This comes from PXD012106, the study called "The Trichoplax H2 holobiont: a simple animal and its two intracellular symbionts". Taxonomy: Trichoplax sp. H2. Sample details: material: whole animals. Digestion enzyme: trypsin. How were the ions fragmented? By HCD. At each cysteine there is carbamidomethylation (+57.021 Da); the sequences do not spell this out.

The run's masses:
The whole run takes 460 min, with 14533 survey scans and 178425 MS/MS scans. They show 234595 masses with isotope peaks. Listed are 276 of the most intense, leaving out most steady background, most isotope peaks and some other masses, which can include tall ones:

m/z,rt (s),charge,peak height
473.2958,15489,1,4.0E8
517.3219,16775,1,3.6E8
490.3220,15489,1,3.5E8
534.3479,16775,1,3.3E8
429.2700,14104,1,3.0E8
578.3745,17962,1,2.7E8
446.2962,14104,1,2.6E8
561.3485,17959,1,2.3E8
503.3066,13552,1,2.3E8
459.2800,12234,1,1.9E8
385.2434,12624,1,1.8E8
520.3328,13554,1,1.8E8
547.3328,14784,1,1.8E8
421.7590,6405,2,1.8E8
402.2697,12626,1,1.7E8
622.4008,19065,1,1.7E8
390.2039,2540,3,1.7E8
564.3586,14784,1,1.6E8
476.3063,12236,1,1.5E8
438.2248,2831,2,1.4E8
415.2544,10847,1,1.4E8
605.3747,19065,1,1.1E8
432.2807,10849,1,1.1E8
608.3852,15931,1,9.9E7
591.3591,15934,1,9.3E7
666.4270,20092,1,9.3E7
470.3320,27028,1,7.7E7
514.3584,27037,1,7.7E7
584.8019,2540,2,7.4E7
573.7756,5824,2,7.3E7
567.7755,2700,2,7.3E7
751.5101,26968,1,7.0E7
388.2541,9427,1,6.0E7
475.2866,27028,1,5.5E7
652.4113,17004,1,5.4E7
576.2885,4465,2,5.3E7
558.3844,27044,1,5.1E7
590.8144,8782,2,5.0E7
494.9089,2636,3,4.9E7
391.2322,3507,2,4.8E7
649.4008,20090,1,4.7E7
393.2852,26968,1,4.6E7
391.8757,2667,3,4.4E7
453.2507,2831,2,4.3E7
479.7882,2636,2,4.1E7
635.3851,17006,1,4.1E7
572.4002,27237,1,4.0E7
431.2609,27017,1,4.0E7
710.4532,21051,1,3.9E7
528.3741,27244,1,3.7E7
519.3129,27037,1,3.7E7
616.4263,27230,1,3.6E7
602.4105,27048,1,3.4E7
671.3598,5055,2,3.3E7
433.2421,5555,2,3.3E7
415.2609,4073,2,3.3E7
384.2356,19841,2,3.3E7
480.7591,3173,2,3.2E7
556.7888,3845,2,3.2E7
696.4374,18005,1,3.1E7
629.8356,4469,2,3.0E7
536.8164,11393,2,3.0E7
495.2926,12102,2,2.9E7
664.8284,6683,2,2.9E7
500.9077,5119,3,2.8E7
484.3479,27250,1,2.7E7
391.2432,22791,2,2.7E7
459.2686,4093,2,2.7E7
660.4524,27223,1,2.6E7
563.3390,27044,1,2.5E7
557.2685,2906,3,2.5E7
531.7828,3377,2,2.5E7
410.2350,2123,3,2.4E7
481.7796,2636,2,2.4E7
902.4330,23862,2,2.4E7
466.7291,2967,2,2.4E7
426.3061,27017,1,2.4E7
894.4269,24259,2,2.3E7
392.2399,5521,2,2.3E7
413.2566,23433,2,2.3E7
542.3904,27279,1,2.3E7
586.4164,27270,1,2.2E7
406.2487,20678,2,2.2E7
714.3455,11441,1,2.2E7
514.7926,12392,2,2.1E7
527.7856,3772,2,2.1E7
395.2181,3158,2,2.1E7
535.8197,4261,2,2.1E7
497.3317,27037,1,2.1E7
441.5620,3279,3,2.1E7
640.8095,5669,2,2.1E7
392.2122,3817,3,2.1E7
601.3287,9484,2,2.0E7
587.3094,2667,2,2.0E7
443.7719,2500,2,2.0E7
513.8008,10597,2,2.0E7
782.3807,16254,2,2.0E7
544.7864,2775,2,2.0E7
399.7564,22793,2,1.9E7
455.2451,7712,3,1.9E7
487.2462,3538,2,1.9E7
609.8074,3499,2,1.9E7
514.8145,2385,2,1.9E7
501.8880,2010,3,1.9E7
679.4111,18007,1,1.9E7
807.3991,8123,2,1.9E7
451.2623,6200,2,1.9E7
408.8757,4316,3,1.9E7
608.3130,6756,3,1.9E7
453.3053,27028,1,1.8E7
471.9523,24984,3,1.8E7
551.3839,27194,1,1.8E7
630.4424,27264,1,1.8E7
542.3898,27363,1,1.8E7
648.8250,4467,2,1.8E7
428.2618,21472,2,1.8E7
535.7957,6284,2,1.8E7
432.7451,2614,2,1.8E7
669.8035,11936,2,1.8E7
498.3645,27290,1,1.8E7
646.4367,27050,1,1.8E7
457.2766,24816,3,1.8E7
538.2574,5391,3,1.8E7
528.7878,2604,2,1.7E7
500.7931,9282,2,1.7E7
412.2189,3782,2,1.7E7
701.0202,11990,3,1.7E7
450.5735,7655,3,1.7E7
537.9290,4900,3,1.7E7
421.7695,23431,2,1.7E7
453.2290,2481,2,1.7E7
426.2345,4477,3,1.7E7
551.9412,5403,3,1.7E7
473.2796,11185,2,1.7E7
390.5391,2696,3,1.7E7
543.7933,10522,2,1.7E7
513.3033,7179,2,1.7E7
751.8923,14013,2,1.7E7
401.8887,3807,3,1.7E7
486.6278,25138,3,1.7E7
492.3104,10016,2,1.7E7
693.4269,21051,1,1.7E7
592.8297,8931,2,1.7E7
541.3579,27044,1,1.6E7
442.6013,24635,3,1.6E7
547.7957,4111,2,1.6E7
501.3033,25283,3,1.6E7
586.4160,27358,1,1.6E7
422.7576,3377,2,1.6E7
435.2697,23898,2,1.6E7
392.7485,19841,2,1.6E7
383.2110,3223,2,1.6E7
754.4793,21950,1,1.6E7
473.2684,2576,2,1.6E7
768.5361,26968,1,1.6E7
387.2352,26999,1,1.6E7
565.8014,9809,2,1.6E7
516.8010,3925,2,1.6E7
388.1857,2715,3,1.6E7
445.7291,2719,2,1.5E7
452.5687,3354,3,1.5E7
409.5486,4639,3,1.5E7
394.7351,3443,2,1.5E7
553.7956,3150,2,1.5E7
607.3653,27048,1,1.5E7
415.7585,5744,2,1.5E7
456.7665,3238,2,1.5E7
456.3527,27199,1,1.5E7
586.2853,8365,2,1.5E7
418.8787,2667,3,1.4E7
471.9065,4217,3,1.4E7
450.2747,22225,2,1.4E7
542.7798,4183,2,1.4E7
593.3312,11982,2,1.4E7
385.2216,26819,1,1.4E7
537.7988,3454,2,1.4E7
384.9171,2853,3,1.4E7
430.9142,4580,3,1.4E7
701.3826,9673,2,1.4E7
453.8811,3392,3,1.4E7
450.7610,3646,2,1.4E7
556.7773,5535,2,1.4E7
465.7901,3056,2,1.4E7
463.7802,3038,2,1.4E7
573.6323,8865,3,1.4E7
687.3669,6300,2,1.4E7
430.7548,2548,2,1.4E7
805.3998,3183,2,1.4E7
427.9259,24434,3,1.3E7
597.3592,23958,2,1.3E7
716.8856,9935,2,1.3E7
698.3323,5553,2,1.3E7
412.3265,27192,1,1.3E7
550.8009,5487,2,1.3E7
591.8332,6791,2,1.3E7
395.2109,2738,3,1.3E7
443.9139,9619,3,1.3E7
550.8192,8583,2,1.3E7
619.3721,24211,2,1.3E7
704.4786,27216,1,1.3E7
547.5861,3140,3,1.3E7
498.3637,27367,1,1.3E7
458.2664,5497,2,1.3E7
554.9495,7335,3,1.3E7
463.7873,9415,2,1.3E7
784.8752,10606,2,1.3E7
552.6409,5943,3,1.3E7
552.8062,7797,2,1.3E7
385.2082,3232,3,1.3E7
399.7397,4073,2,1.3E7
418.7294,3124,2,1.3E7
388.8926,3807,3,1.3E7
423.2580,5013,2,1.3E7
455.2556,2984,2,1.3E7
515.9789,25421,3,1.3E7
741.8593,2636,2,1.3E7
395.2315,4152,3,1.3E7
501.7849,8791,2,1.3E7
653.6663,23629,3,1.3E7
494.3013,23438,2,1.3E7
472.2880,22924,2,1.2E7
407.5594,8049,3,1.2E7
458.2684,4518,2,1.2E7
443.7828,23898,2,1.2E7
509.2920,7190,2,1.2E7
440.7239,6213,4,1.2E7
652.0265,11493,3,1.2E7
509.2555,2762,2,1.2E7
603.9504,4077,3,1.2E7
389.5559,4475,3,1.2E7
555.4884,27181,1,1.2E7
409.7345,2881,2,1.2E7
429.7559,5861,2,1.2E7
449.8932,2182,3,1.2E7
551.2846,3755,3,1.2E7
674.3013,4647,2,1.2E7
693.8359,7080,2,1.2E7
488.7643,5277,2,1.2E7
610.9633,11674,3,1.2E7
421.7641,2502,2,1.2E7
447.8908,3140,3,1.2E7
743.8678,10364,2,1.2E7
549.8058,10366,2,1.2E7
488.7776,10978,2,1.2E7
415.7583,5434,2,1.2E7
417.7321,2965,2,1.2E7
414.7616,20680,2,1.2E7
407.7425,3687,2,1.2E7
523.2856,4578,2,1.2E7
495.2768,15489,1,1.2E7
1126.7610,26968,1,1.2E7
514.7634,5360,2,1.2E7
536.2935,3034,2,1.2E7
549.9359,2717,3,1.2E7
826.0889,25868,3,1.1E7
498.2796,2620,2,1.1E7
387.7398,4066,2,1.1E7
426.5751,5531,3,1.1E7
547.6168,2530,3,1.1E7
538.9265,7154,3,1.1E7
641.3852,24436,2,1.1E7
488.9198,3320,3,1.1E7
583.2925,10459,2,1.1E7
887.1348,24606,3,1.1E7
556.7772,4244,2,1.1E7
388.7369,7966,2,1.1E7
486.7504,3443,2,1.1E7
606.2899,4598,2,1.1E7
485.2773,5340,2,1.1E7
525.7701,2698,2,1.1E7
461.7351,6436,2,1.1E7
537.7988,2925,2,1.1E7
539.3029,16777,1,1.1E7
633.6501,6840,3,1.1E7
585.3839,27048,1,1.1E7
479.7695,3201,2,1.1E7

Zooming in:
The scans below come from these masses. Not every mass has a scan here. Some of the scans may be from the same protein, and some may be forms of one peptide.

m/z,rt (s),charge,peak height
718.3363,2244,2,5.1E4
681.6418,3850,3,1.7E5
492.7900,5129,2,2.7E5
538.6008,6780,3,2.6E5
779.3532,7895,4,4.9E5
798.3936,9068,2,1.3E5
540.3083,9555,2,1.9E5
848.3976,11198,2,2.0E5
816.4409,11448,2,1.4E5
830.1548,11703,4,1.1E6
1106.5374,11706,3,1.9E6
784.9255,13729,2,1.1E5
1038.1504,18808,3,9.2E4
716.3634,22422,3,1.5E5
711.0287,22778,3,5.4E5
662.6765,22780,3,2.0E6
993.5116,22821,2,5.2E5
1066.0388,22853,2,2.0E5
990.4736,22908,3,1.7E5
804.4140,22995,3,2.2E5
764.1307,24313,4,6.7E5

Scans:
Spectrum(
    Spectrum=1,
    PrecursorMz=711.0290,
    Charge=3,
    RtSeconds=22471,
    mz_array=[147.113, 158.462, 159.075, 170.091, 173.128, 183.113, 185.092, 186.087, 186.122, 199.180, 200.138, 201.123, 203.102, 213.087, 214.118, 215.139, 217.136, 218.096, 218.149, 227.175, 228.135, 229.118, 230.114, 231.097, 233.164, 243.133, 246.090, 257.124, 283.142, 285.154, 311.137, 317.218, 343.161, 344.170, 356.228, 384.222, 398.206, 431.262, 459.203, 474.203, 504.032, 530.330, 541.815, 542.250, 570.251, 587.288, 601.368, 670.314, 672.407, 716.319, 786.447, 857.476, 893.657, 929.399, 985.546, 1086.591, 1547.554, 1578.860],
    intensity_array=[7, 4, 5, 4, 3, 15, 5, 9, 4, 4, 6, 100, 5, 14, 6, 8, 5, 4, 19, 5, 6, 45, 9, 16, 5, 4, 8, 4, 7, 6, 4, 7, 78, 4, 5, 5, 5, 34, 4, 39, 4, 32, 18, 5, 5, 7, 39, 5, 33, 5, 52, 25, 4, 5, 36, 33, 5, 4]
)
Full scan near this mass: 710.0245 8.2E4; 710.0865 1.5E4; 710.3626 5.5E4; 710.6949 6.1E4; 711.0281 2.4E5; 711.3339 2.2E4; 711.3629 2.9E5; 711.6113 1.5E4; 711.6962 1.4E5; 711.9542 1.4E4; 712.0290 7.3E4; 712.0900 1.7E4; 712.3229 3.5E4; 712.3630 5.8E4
Interpreted peaks: 147.113: y1; 159.075: internal TG; 186.087: internal AN; 186.122: internal VN-CO; 200.138: y2-H2O; 201.123: a2; 203.102: internal ET-CO; 213.087: internal ET-H2O; 214.118: internal VN; 215.139: internal IE-CO; 218.096: internal NM-CO; 218.149: y2; 228.135: internal LN; 229.118: b2; 230.114: internal TGA; 231.097: internal ET; 243.133: internal IE; 246.090: internal NM; 257.124: internal AAN; 285.154: internal AVN; 317.218: y3; 343.161: b3; 384.222: internal AVNV; 431.262: y4; 474.203: b4; 530.330: y5; 587.288: b5; 601.368: y6; 672.407: y7; 716.319: b6; 786.447: y8; 857.476: y9; 929.399: b8-NH3; 985.546: y11; 1086.591: y12
Candidate: DLNMIETEVTGAANAAVNVAK (99%)

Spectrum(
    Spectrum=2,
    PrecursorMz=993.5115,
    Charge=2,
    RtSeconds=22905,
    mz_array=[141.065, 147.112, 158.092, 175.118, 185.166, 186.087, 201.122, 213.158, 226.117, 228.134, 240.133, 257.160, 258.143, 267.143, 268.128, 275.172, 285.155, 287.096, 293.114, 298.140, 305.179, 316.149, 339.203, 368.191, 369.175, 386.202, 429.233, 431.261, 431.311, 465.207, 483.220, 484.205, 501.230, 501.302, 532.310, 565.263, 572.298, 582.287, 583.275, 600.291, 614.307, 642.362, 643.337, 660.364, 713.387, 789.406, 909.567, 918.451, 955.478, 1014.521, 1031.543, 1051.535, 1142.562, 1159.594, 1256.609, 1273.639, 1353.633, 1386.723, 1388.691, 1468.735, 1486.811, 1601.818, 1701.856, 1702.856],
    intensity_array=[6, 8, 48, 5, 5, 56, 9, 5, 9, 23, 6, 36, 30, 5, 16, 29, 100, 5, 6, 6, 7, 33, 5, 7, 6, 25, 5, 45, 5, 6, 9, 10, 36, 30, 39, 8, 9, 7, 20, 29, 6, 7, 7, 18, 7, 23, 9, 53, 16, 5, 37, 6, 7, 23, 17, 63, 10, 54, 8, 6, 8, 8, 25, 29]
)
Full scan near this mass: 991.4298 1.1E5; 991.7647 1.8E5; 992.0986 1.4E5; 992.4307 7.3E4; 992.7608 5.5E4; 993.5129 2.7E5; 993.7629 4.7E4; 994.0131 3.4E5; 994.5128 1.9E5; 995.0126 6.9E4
Interpreted peaks: 147.112: y1; 158.092: a2; 185.166: internal VL-CO; 186.087: b2; 201.122: internal VT; 213.158: internal VL; 228.134: internal LN; 257.160: a3; 258.143: y2-NH3; 267.143: b3-H2O; 268.128: b3-NH3; 275.172: y2; 285.155: b3; 298.140: internal VTD-H2O; 316.149: internal VTD; 368.191: b4-H2O; 369.175: b4-NH3; 386.202: b4; 429.233: internal TDVL; 431.261: y4; 483.220: b5-H2O; 484.205: b5-NH3; 501.230: b5; 532.310: y5; 582.287: b6-H2O; 583.275: b6-NH3; 600.291: b6; 642.362: y6-H2O; 643.337: y6-NH3; 660.364: y6; 713.387: b7; 789.406: y7; 918.451: y8; 955.478: b9; 1014.521: y9-NH3; 1031.543: y9; 1051.535: b10-NH3; 1142.562: y10-NH3; 1159.594: y10; 1256.609: y11-NH3; 1273.639: y11; 1386.723: y12; 1701.856: y15; 1702.856: y15 M+1
Candidate: NAVTDVLNQIEEQTGVQK (99%)

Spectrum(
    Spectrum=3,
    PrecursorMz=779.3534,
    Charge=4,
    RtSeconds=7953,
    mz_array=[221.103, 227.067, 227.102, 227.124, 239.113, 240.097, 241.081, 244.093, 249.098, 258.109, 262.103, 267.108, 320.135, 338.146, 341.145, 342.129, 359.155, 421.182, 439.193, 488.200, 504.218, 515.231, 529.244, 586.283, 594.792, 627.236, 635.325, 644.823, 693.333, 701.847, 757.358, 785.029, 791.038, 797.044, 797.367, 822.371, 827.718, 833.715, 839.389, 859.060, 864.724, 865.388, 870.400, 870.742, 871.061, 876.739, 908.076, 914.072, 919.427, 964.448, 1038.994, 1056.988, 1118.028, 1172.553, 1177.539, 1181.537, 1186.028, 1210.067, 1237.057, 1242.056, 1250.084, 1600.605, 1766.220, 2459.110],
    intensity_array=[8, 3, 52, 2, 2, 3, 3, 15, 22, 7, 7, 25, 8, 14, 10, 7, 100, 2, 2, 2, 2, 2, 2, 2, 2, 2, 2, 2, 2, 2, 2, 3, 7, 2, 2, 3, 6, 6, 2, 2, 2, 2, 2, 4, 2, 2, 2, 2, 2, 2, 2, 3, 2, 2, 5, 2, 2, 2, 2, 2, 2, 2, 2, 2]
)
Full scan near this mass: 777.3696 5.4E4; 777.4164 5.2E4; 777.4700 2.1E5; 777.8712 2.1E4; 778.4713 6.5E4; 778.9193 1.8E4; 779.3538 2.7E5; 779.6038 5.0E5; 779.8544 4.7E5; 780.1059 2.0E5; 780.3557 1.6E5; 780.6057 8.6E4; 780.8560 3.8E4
Interpreted peaks: 227.102: internal EP; 239.113: a2; 240.097: internal QE-H2O; 244.093: y2-H2O; 249.098: b2-H2O; 258.109: internal QE; 262.103: y2; 267.108: b2; 320.135: b3-H2O; 338.146: b3; 341.145: y3-H2O; 342.129: y3-NH3; 359.155: y3; 421.182: b4-H2O; 439.193: b4; 488.200: y4; 529.244: b10-H2O²⁺; 586.283: b11-NH3²⁺; 594.792: b11²⁺; 635.325: b12-H2O²⁺; 693.333: b13-NH3²⁺; 701.847: b13²⁺; 757.358: b14-NH3²⁺; 791.038: b22³⁺; 822.371: b15-H2O²⁺; 833.715: b23³⁺; 859.060: y23³⁺; 919.427: b25³⁺; 1056.988: b19²⁺; 1177.539: b22-NH3²⁺; 1186.028: b22²⁺; 1250.084: b23²⁺
Candidate: EHATTAAQQHLVDQMQHSVSGNQQEPEN (90%)

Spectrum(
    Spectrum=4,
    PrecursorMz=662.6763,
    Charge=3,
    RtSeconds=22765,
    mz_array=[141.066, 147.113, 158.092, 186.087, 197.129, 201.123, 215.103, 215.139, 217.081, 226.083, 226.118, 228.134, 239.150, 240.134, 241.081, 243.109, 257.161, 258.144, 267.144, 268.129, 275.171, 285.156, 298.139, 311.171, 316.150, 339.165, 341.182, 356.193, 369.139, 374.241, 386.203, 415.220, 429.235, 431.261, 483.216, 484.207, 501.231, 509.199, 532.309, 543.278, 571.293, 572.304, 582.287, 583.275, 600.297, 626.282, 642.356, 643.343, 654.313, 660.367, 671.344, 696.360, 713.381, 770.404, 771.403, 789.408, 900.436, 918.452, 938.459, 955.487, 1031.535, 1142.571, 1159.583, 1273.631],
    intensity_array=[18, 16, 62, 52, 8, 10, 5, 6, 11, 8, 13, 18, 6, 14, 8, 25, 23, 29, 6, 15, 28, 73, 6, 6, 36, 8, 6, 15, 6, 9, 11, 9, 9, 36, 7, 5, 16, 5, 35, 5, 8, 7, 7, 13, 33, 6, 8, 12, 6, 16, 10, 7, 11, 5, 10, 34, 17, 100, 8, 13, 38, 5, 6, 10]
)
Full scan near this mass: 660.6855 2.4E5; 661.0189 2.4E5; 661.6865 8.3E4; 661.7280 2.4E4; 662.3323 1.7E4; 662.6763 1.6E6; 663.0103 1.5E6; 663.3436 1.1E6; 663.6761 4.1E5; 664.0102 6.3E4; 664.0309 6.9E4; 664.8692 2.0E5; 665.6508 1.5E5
The same neutral mass as scan 2, in a different charge state, but 2 min earlier. Recurring here: scan 2's y2, y4, y5, y6, y7, y8, y9 and y11.
Interpreted peaks: 147.113: y1; 158.092: a2; 186.087: b2; 201.123: internal VT; 215.103: internal DV; 217.081: internal TD; 228.134: internal LN; 243.109: internal NQ; 257.161: a3; 258.144: y2-NH3; 267.144: b3-H2O; 268.129: b3-NH3; 275.171: y2; 285.156: b3; 298.139: internal VTD-H2O; 316.150: internal VTD; 356.193: internal LNQ; 374.241: y3; 386.203: b4; 415.220: internal VTDV; 429.235: internal TDVL; 431.261: y4; 483.216: b5-H2O; 484.207: b5-NH3; 501.231: b5; 532.309: y5; 571.293: y10-H2O²⁺; 572.304: a6; 582.287: b6-H2O; 583.275: b6-NH3; 600.297: b6; 642.356: y6-H2O; 643.343: y6-NH3; 660.367: y6; 696.360: b7-NH3; 713.381: b7; 771.403: y7-H2O; 789.408: y7; 900.436: y8-H2O; 918.452: y8; 938.459: b9-NH3; 955.487: b9; 1031.535: y9; 1142.571: y10-NH3; 1273.631: y11
Candidate: NAVTDVLNQIEEQTGVQK (99%)

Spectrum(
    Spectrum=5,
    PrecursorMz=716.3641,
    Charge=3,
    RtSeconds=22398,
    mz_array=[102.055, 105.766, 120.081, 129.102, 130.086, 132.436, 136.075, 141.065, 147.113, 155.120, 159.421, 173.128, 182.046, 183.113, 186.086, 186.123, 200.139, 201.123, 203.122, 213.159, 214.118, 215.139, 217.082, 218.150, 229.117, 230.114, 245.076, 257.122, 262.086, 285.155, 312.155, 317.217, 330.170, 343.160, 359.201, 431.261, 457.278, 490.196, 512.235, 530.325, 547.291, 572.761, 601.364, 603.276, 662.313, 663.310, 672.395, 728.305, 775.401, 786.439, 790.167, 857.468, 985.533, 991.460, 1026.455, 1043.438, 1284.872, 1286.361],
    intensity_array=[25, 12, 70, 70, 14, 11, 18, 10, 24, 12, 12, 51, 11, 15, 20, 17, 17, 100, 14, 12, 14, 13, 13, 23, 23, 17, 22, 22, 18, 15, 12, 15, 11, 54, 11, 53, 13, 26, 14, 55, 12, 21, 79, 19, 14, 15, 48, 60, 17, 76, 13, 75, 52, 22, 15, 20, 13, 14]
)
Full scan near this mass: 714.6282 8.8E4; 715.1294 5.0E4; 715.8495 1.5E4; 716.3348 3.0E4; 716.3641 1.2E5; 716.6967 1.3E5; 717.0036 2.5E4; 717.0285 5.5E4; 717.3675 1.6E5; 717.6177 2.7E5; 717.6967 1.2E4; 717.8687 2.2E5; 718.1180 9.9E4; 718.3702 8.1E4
Against scan 1, this peptide measures about 16.01 Da heavier. The peaks in common include that scan's y3, y4, y5, y6, y7, y8, y9 and y11. Moved by the same mass: that scan's b4 to 490.196.
Interpreted peaks: 102.055: immonium E; 129.102: y1-H2O; 130.086: y1-NH3; 147.113: y1; 186.086: internal AN; 186.123: internal VN-CO; 200.139: y2-H2O; 201.123: a2; 214.118: internal VN; 218.150: y2; 229.117: b2; 230.114: internal TGA; 257.122: internal AAN; 262.086: internal NM(ox); 285.155: internal AVN; 317.217: y3; 343.160: b3; 431.261: y4; 490.196: b4; 530.325: y5; 601.364: y6; 603.276: b5; 672.395: y7; 786.439: y8; 857.468: y9; 985.533: y11
Candidate: DLNM(ox)IETEVTGAANAAVNVAK (90%)

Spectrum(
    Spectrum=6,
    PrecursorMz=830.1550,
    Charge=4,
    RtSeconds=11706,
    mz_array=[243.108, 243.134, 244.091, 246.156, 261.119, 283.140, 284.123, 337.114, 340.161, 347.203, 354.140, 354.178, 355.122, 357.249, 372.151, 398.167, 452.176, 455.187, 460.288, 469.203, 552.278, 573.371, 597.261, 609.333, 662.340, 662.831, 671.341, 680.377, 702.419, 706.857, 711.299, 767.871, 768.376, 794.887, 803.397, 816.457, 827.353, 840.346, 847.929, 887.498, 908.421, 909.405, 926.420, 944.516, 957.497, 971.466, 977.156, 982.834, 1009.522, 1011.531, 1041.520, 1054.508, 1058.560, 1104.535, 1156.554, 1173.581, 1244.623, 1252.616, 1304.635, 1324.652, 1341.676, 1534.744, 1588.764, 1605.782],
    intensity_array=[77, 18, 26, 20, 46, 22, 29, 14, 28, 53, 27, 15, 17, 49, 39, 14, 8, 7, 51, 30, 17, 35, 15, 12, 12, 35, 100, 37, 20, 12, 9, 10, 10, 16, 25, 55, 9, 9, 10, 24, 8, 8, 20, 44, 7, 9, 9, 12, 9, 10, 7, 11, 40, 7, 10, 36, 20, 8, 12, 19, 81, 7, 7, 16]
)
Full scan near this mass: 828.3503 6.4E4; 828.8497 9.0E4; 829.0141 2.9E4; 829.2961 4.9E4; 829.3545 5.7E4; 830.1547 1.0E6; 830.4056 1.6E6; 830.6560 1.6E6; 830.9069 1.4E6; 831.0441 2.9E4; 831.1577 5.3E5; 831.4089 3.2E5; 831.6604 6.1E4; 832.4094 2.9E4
Interpreted peaks: 243.108: internal NQ; 243.134: internal EL; 244.091: b2; 246.156: y2; 283.140: internal PAN; 284.123: internal PAD; 340.161: internal NQP; 347.203: y3; 354.140: b3-H2O; 354.178: internal PANA; 355.122: b3-NH3; 372.151: b3; 398.167: internal PADN; 452.176: b4-NH3; 455.187: internal PADNG; 460.288: y4; 469.203: b4; 552.278: internal PTPANA; 573.371: y5; 597.261: internal PNQEQ; 662.340: y13-H2O²⁺; 662.831: y13-NH3²⁺; 671.341: y13²⁺; 702.419: y6; 706.857: y14²⁺; 711.299: b6; 816.457: y7; 840.346: b7; 847.929: y17²⁺; 887.498: y8; 944.516: y9; 1058.560: y10; 1156.554: y11-NH3; 1173.581: y11; 1244.623: y12; 1324.652: y13-NH3; 1341.676: y13
Candidate: (ac)-SNQPNQEQTEVKPTPANAPADNGANELLTAR (98%)

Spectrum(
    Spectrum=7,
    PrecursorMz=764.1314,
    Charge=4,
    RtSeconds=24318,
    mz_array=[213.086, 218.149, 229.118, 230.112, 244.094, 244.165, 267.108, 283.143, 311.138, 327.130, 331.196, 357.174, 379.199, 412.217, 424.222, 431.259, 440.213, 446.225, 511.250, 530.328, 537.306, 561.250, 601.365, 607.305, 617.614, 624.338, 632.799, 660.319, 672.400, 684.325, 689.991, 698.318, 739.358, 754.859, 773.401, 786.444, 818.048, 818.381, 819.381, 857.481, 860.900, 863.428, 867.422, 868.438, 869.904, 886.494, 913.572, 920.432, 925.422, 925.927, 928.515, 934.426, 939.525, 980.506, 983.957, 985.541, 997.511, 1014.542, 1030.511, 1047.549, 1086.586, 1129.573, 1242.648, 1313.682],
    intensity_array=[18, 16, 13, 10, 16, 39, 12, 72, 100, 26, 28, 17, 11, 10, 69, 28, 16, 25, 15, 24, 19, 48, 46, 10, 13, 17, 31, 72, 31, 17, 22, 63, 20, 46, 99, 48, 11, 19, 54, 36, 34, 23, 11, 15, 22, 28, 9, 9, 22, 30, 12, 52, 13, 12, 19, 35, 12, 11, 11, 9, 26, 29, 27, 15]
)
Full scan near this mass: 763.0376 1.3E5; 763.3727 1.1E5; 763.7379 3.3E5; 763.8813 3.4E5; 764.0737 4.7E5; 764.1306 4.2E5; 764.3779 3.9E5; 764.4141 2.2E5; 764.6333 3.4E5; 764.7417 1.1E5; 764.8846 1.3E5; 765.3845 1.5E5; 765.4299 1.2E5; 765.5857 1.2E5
Interpreted peaks: 218.149: y2; 229.118: internal DL; 230.112: internal TGA; 267.108: b2; 431.259: y4; 530.328: y5; 601.365: y6; 632.799: b10²⁺; 672.400: y7; 689.991: b17³⁺; 698.318: b11²⁺; 754.859: b12²⁺; 786.444: y8; 818.048: b22³⁺; 818.381: b22³⁺ M+1; 819.381: b13²⁺; 857.481: y9; 860.900: b14-H2O²⁺; 869.904: b14²⁺; 925.422: b15-H2O²⁺; 925.927: b15-H2O²⁺ M+1; 928.515: y10; 934.426: b15²⁺; 983.957: b16²⁺; 985.541: y11; 1086.586: y12
Candidate: HEQEIERDLNMIETEVTGAANAAVNVAK picked at isotope +1 (99%)

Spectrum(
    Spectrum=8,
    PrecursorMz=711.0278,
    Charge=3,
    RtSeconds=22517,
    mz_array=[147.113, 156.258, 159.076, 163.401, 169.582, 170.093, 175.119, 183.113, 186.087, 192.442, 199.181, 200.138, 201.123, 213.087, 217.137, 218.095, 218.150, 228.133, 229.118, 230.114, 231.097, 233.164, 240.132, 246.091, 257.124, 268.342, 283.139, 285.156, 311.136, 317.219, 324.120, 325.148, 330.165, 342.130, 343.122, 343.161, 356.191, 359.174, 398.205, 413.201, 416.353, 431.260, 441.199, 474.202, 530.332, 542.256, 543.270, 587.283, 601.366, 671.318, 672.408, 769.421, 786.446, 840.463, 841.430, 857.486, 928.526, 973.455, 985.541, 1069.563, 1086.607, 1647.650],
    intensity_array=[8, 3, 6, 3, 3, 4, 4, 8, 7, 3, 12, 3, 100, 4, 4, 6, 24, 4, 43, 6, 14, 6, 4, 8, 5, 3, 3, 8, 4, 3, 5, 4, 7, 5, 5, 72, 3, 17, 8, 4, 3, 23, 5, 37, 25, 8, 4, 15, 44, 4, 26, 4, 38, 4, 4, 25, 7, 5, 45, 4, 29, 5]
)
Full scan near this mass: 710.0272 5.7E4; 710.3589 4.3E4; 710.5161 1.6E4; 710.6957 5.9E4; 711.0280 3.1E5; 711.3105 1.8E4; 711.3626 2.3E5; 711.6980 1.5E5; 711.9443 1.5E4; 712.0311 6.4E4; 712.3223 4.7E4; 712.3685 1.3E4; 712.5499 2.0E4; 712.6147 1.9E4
The same precursor as scan 1. Recurring here: that scan's y3, y4, y5, y6, y7, y8, y9 and y11.
Interpreted peaks: 147.113: y1; 159.076: internal TG; 186.087: internal AN; 200.138: y2-H2O; 201.123: a2; 213.087: internal ET-H2O; 218.095: internal NM-CO; 218.150: y2; 228.133: internal LN; 229.118: b2; 230.114: internal TGA; 231.097: internal ET; 246.091: internal NM; 257.124: internal AAN; 285.156: internal AVN; 317.219: y3; 325.148: b3-H2O; 330.165: internal TEV; 343.161: b3; 356.191: internal NAAV; 359.174: internal LNM; 431.260: y4; 474.202: b4; 530.332: y5; 587.283: b5; 601.366: y6; 672.408: y7; 769.421: y8-NH3; 786.446: y8; 840.463: y9-NH3; 857.486: y9; 928.526: y10; 985.541: y11; 1069.563: y12-NH3
Candidate: DLNMIETEVTGAANAAVNVAK (99%)

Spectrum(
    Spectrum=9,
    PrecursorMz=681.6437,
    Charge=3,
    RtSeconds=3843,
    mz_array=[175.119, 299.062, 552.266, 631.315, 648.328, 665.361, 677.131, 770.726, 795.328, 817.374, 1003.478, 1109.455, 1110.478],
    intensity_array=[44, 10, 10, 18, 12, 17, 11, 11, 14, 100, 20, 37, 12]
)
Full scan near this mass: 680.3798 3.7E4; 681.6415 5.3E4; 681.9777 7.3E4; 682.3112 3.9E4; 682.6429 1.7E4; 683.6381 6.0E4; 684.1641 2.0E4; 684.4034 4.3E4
Interpreted peaks: 175.119: y1; 631.315: y5; 795.328: b7; 817.374: y7; 1003.478: y9; 1109.455: b11-H2O
Candidate: NHLNSNDSSASVGENINDR (90%)

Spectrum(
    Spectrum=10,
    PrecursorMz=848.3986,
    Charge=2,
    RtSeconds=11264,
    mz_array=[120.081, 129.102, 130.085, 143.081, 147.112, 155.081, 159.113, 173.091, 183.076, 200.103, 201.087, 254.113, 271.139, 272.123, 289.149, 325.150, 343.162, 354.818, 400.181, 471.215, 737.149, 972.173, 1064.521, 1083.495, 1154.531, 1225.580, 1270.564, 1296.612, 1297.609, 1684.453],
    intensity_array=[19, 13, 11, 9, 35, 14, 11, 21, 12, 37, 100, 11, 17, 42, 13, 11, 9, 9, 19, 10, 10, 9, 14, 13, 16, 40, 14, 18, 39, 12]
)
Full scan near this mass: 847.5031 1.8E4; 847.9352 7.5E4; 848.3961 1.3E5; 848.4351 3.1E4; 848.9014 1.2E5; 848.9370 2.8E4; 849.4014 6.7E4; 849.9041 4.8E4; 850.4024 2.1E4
Interpreted peaks: 129.102: y1-H2O; 130.085: y1-NH3; 143.081: internal AA; 147.112: y1; 173.091: a2; 183.076: b2-H2O; 200.103: internal AQ; 201.087: b2; 254.113: b3-H2O; 271.139: internal AQA; 272.123: b3; 343.162: internal AAAE; 400.181: b4; 471.215: b5; 1083.495: y8; 1154.531: y9; 1225.580: y10; 1296.612: y11
Candidate: AEAQAAAECYEEIIK (99%)

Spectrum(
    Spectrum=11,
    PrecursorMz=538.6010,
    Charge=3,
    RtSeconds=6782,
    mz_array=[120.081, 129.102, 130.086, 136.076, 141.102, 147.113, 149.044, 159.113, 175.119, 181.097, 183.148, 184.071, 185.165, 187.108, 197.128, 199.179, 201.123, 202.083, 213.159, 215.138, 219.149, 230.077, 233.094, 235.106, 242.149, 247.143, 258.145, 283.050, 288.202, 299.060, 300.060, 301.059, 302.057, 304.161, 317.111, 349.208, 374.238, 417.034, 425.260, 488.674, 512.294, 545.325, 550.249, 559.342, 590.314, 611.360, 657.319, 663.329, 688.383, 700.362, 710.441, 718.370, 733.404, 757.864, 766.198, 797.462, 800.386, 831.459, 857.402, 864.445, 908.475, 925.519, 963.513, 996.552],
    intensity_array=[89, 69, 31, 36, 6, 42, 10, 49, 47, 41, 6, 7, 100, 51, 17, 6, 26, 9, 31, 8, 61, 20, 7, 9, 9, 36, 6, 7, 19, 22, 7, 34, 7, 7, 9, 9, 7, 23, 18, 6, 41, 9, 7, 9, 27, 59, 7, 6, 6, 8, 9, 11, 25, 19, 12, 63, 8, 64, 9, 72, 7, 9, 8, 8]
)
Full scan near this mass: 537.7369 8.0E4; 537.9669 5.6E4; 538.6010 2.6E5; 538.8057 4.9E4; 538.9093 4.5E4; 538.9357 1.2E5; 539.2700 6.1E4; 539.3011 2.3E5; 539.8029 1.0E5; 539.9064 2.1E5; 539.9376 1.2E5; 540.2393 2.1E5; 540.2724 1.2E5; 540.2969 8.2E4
Interpreted peaks: 159.113: a2; 175.119: y1; 187.108: b2; 288.202: y2; 317.111: internal SND; 425.260: y3; 512.294: y4; 611.360: y5; 657.319: y12²⁺; 757.864: y14²⁺; 797.462: y7; 925.519: y8; 996.552: y9
Candidate: VSNDSDAQSVVSHLR (99%)
Another precursor seems to contribute: IVMTSPVTTK, charge 2, m/z 538.80; its peaks: 147.113: y1; 213.159: b2; 349.208: y3; 545.325: y5; 733.404: y7; 864.445: y8; 963.513: y9

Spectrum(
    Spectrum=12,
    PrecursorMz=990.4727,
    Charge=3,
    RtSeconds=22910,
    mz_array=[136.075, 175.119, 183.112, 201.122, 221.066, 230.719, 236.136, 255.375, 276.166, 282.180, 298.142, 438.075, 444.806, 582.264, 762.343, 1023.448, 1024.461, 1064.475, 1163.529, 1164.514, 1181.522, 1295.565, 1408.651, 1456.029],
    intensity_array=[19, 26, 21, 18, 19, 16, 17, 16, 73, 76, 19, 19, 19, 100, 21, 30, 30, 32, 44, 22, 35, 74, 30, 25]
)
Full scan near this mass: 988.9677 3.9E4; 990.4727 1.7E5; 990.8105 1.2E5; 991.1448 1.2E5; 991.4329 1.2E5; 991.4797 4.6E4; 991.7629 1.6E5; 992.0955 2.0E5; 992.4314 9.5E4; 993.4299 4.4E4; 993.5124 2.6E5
Interpreted peaks: 175.119: y1; 276.166: y2; 582.264: b10²⁺; 762.343: y6; 1023.448: y8; 1163.529: b10; 1164.514: y10-NH3; 1181.522: y10; 1295.565: y11; 1408.651: y12
Candidate: SEFKDVDENVVVTVLNSANFNEQDTR (90%)

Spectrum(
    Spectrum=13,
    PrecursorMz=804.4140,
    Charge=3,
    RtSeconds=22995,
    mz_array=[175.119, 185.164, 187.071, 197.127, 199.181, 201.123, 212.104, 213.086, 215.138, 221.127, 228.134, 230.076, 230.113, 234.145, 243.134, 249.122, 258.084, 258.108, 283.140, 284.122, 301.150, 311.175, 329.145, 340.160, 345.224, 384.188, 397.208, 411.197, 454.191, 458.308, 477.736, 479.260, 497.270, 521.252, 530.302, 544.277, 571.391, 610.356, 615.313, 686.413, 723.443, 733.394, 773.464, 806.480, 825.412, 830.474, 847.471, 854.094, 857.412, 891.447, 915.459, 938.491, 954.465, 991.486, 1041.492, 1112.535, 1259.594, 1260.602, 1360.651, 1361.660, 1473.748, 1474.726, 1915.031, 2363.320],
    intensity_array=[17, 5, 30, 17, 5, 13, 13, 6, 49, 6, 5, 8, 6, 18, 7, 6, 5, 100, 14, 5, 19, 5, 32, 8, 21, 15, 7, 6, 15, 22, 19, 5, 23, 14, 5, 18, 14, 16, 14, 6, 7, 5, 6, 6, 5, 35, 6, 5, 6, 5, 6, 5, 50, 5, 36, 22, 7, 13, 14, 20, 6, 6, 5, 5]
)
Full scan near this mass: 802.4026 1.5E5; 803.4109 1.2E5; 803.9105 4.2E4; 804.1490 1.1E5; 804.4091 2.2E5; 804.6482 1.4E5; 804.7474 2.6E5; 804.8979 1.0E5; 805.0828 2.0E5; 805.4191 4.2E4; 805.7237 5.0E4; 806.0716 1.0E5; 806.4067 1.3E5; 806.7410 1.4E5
Interpreted peaks: 187.071: b2; 197.127: internal LT-H2O; 212.104: internal PN; 215.138: internal LT; 221.127: internal TF-CO; 230.113: a3; 234.145: y2; 249.122: internal TF; 258.108: b3; 301.150: a4; 329.145: b4; 340.160: internal PNQ; 384.188: internal PASQ; 397.208: y3; 411.197: internal PNQA; 477.736: y8²⁺; 497.270: internal PASQL; 521.252: y9²⁺; 544.277: y4; 610.356: internal PASQLL; 615.313: y5; 825.412: b9; 857.412: y7; 938.491: b10; 954.465: y8; 1041.492: y9; 1112.535: y10; 1259.594: y11; 1360.651: y12; 1361.660: y12 M+1; 1473.748: y13
Candidate: ADAAPASQLLLTFASPNQAFYSK (99%)

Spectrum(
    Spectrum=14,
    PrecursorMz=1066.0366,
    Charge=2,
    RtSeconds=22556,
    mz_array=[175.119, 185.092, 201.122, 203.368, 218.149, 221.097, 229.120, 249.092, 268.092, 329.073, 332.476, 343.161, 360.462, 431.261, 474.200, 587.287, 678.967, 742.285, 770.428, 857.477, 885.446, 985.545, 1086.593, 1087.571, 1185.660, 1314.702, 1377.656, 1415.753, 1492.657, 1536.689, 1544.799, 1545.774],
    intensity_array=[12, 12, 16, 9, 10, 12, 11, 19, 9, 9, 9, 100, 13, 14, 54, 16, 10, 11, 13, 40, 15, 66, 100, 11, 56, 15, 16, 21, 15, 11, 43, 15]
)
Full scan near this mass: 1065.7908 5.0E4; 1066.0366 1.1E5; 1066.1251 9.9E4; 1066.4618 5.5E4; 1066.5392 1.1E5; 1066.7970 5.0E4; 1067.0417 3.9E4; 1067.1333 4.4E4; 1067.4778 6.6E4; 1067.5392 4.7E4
The same neutral mass as scan 8, in a different charge state. Recurring here: scan 8's b2, b3, b4, b5, y2, y4, y9 and y11.
Interpreted peaks: 201.122: a2; 218.149: y2; 229.120: b2; 343.161: b3; 431.261: y4; 474.200: b4; 587.287: b5; 857.477: y9; 985.545: y11; 1086.593: y12; 1185.660: y13; 1314.702: y14; 1415.753: y15; 1544.799: y16
Candidate: DLNMIETEVTGAANAAVNVAK (99%)

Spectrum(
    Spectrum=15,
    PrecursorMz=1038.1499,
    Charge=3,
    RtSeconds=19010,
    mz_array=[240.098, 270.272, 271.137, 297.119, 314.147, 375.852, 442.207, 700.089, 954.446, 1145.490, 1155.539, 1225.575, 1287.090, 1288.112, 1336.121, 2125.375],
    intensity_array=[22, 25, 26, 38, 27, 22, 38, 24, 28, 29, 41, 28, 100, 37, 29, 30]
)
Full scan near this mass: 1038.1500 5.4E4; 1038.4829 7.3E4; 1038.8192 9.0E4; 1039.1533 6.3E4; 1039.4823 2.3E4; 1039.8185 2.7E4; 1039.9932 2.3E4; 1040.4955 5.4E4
Interpreted peaks: 271.137: internal AQA; 297.119: b3-NH3; 314.147: b3; 442.207: b4; 954.446: y7; 1225.575: y10; 1336.121: y25²⁺
Candidate: ANQQVTSASSDEAKAEAQAAAECYEEIIK (60%)

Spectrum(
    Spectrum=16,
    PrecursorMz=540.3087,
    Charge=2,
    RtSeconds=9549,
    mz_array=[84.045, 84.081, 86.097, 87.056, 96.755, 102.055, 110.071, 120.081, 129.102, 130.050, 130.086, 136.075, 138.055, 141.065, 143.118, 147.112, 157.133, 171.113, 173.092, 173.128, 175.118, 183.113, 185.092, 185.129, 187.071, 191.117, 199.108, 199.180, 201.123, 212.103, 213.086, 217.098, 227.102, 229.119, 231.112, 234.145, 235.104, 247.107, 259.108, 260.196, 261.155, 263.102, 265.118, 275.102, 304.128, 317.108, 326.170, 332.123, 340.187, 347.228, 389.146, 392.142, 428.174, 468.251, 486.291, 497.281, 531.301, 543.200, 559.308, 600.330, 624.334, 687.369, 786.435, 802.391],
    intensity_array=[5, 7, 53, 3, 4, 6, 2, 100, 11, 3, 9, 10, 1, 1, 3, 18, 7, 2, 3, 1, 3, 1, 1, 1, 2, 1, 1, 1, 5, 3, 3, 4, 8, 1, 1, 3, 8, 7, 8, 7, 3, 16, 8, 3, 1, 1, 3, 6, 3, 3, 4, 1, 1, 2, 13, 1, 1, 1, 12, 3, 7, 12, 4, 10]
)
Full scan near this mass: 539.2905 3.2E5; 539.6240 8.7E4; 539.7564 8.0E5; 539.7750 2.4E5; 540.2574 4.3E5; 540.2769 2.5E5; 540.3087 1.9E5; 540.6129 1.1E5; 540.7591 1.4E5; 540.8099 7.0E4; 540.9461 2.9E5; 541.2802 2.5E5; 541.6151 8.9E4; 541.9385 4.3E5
Interpreted peaks: 84.045: immonium Q-NH3; 84.081: immonium K-NH3; 86.097: immonium L/I; 87.056: immonium N; 129.102: y1-H2O; 130.086: y1-NH3; 136.075: immonium Y; 147.112: y1; 212.103: b2-H2O; 213.086: b2-NH3; 261.155: y2; 326.170: b3-NH3; 531.301: precursor-H2O²⁺; 624.334: y5
Candidate: QTLISLYNK (90%)

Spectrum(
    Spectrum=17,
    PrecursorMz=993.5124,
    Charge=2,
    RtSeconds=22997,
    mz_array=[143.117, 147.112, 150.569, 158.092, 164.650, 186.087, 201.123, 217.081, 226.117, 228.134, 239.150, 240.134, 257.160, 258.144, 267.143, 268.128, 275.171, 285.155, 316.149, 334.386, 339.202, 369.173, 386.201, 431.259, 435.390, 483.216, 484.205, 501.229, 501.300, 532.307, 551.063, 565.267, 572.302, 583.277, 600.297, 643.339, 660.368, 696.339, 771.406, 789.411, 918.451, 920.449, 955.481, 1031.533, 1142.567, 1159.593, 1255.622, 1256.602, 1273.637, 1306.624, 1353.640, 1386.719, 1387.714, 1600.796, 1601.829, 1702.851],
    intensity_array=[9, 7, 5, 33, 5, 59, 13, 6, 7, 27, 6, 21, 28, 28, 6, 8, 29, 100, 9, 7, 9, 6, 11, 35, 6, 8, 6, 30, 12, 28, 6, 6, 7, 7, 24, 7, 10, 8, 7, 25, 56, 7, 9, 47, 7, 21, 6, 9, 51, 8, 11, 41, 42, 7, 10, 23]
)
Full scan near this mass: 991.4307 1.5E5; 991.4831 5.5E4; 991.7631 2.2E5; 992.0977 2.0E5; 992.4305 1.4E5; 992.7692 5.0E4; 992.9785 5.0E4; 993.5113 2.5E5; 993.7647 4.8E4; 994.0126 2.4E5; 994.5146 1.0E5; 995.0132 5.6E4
The same precursor as scan 2, but 2 min later. The peaks in common include scan 2's y5, y6, y7, y8, y9, y10, y11 and y12.
Interpreted peaks: 147.112: y1; 158.092: a2; 186.087: b2; 201.123: internal VT; 217.081: internal TD; 228.134: internal LN; 257.160: a3; 258.144: y2-NH3; 267.143: b3-H2O; 268.128: b3-NH3; 275.171: y2; 285.155: b3; 316.149: internal VTD; 369.173: b4-NH3; 386.201: b4; 431.259: y4; 483.216: b5-H2O; 484.205: b5-NH3; 501.229: b5; 532.307: y5; 572.302: a6; 600.297: b6; 643.339: y6-NH3; 660.368: y6; 789.411: y7; 918.451: y8; 955.481: b9; 1031.533: y9; 1142.567: y10-NH3; 1159.593: y10; 1255.622: y11-H2O; 1256.602: y11-NH3; 1273.637: y11; 1386.719: y12; 1387.714: y12 M+1
Candidate: NAVTDVLNQIEEQTGVQK (99%)

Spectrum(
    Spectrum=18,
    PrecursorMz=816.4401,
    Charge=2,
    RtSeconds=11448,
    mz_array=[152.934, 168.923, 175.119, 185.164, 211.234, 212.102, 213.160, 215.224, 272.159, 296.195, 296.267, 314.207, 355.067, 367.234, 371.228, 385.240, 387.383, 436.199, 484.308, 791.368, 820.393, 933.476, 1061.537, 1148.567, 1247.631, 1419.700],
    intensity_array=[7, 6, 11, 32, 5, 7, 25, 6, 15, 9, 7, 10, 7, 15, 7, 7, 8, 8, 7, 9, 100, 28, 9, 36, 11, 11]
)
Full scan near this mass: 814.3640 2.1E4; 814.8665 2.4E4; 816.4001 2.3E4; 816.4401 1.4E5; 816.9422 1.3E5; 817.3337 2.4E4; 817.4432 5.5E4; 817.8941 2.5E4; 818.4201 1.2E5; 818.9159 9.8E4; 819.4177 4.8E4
Interpreted peaks: 175.119: y1; 185.164: a2; 213.160: b2; 272.159: internal TAV; 296.195: b3-H2O; 314.207: b3; 367.234: b4-H2O; 385.240: b4; 484.308: b5; 820.393: y7; 933.476: y8; 1061.537: y9; 1148.567: y10; 1247.631: y11; 1419.700: y13
Candidate: VLTAVSQLPQEAGYR (99%)

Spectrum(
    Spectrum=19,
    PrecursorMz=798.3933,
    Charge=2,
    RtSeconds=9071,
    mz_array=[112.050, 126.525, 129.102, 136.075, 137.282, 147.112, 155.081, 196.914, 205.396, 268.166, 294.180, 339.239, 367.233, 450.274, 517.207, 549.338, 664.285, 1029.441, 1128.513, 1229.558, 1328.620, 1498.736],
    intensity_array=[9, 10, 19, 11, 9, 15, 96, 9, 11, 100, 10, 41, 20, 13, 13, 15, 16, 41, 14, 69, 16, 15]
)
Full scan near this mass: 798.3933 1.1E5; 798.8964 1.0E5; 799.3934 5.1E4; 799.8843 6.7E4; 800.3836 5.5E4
Interpreted peaks: 129.102: y1-H2O; 136.075: immonium Y; 147.112: y1; 155.081: b2; 268.166: b3; 339.239: a4; 367.233: b4; 450.274: b5-H2O; 549.338: b6-H2O; 1029.441: y9; 1128.513: y10; 1229.558: y11; 1328.620: y12; 1498.736: y14
Candidate: PGIVTVYEEDGTTSK (99%)

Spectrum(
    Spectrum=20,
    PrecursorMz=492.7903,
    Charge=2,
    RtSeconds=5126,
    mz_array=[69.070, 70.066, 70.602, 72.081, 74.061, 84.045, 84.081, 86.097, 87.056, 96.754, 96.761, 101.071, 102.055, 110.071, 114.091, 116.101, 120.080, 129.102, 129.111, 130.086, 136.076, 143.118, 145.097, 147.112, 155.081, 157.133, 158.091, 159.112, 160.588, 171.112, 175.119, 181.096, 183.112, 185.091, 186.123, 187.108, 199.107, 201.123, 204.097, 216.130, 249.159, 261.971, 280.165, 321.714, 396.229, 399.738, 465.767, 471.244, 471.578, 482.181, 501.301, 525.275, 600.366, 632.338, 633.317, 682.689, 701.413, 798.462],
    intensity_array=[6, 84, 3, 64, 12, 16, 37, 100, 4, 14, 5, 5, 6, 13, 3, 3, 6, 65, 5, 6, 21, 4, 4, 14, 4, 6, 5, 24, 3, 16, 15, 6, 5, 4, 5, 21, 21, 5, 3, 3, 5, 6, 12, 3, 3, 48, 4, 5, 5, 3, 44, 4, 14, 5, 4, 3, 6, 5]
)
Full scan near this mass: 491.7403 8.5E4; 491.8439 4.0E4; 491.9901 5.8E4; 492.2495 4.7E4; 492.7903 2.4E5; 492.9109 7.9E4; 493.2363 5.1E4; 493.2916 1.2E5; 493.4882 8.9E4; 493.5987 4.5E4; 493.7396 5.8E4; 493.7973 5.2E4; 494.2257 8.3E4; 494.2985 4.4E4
Interpreted peaks: 70.066: immonium P; 72.081: immonium V; 74.061: immonium T; 84.081: immonium K-NH3; 129.102: y1-H2O; 130.086: y1-NH3; 147.112: y1; 159.112: a2; 187.108: b2; 399.738: y8²⁺; 501.301: y5; 600.366: y6; 701.413: y7; 798.462: y8
Candidate: VSPTVPVASK (99%)

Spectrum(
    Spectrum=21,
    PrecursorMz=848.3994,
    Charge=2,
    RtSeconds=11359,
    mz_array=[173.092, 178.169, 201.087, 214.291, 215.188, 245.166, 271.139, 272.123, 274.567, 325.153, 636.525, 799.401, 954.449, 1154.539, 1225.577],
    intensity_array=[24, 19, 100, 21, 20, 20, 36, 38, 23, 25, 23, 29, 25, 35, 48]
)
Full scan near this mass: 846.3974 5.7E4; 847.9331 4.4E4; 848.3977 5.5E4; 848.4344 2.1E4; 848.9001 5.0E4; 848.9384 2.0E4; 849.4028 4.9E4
The same precursor as scan 10, but 2 min later. Shared peaks include scan 10's b2, b3, y9 and y10.
Interpreted peaks: 173.092: a2; 201.087: b2; 271.139: internal AQA; 272.123: b3; 1154.539: y9; 1225.577: y10
Candidate: AEAQAAAECYEEIIK (90%)

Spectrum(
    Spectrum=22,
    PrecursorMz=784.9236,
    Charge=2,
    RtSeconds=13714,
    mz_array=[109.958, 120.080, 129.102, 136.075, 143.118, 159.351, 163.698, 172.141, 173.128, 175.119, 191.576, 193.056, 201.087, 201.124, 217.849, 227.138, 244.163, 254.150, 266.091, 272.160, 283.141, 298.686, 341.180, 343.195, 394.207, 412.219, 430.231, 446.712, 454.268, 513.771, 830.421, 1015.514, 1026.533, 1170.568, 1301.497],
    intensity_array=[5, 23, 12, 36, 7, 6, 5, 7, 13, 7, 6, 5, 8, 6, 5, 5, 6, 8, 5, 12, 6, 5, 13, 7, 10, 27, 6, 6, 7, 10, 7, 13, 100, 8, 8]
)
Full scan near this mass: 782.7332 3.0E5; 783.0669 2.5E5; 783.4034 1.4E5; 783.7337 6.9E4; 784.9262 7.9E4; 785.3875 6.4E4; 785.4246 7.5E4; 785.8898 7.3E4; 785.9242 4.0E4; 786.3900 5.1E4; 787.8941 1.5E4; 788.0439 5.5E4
Interpreted peaks: 120.080: immonium F; 173.128: internal SI-CO; 175.119: y1; 201.124: internal SI; 244.163: a3; 254.150: b3-H2O; 272.160: b3; 283.141: internal GPQ; 343.195: b4; 412.219: b5-H2O; 430.231: b5; 513.771: y9²⁺; 830.421: y7; 1026.533: y9
Candidate: SAIASIPVGPQPEFR (90%)

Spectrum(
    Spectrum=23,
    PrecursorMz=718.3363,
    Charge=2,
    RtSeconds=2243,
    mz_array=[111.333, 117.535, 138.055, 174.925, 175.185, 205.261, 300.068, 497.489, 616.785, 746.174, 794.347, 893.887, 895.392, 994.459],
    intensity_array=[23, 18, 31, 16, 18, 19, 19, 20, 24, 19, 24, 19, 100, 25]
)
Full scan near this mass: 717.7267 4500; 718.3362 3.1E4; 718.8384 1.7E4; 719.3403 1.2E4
Interpreted peaks: 616.785: y12-H2O²⁺; 794.347: y8; 895.392: y9; 994.459: y10
Candidate: ANQQVTSASSDEAK (60%)

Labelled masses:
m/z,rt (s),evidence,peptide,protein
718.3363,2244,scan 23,ANQQVTSASSDEAK (uncertain),"ATP synthase F(1) complex subunit delta, mitochondrial (B3S2H9), if the peptide is right"
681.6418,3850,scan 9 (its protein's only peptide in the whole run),NHLNSNDSSASVGENINDR,Ras-related GTP-binding protein C (B3SA38) (rests on one peptide)
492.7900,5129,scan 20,VSPTVPVASK,WW domain-containing protein (B3RKJ6)
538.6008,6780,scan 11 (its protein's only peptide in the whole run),VSNDSDAQSVVSHLR,N-terminal acetyltransferase B complex subunit NAA25 homolog (B3RK34) (rests on one peptide)
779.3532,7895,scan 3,EHATTAAQQHLVDQMQHSVSGNQQEPEN,Receptor expression-enhancing protein (B3RSD9)
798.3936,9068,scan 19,PGIVTVYEEDGTTSK,"ATP synthase F(1) complex subunit delta, mitochondrial (B3S2H9)"
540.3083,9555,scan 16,QTLISLYNK,NADH dehydrogenase [ubiquinone] 1 alpha subcomplex subunit 5 (B3RWZ5)
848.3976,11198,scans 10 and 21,AEAQAAAECYEEIIK,"ATP synthase F(1) complex subunit delta, mitochondrial (B3S2H9)"
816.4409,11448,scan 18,VLTAVSQLPQEAGYR,NADH dehydrogenase [ubiquinone] 1 alpha subcomplex subunit 5 (B3RWZ5)
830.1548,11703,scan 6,(ac)-SNQPNQEQTEVKPTPANAPADNGANELLTAR,Receptor expression-enhancing protein (B3RSD9)
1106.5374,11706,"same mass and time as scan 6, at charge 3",(ac)-SNQPNQEQTEVKPTPANAPADNGANELLTAR,Receptor expression-enhancing protein (B3RSD9)
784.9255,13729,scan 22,SAIASIPVGPQPEFR,WW domain-containing protein (B3RKJ6)
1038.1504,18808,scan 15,ANQQVTSASSDEAKAEAQAAAECYEEIIK (uncertain),"ATP synthase F(1) complex subunit delta, mitochondrial (B3S2H9), if the peptide is right"
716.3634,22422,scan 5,DLNM(ox)IETEVTGAANAAVNVAK,Receptor expression-enhancing protein (B3RSD9)
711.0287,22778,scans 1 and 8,DLNMIETEVTGAANAAVNVAK,Receptor expression-enhancing protein (B3RSD9)
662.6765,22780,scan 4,NAVTDVLNQIEEQTGVQK,Receptor expression-enhancing protein (B3RSD9)
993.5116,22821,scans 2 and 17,NAVTDVLNQIEEQTGVQK,Receptor expression-enhancing protein (B3RSD9)
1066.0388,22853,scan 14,DLNMIETEVTGAANAAVNVAK,Receptor expression-enhancing protein (B3RSD9)
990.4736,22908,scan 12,SEFKDVDENVVVTVLNSANFNEQDTR,WW domain-containing protein (B3RKJ6)
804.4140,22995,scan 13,ADAAPASQLLLTFASPNQAFYSK,"ATP synthase F(1) complex subunit delta, mitochondrial (B3S2H9)"
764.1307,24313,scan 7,HEQEIERDLNMIETEVTGAANAAVNVAK picked at isotope +1,Receptor expression-enhancing protein (B3RSD9)

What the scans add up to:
- Scans 1, 2, 3, 4, 5, 6, 7, 8, 14 and 17: 5 peptides of Receptor expression-enhancing protein (TRIADDRAFT_37376, B3RSD9, Trichoplax adhaerens). These scans cover residues 2-32, 43-60 and 174-229 of its 229 residues.
- Scans 10, 13, 19 and 21: 3 peptides of ATP synthase F(1) complex subunit delta, mitochondrial (TRIADDRAFT_64074, B3S2H9, Trichoplax adhaerens). These scans cover residues 26-48, 78-92 and 147-161 of its 164 residues. Scans 15 and 23 may belong here too.
- Scans 12, 20 and 22: 3 peptides of WW domain-containing protein (TRIADDRAFT_51704, B3RKJ6, Trichoplax adhaerens). These scans cover residues 196-221, 498-507 and 514-528 of its 636 residues.
- Scans 16 and 18: 2 peptides of NADH dehydrogenase [ubiquinone] 1 alpha subcomplex subunit 5 (TRIADDRAFT_56939, B3RWZ5, Trichoplax adhaerens). These scans cover residues 22-45 of its 115 residues.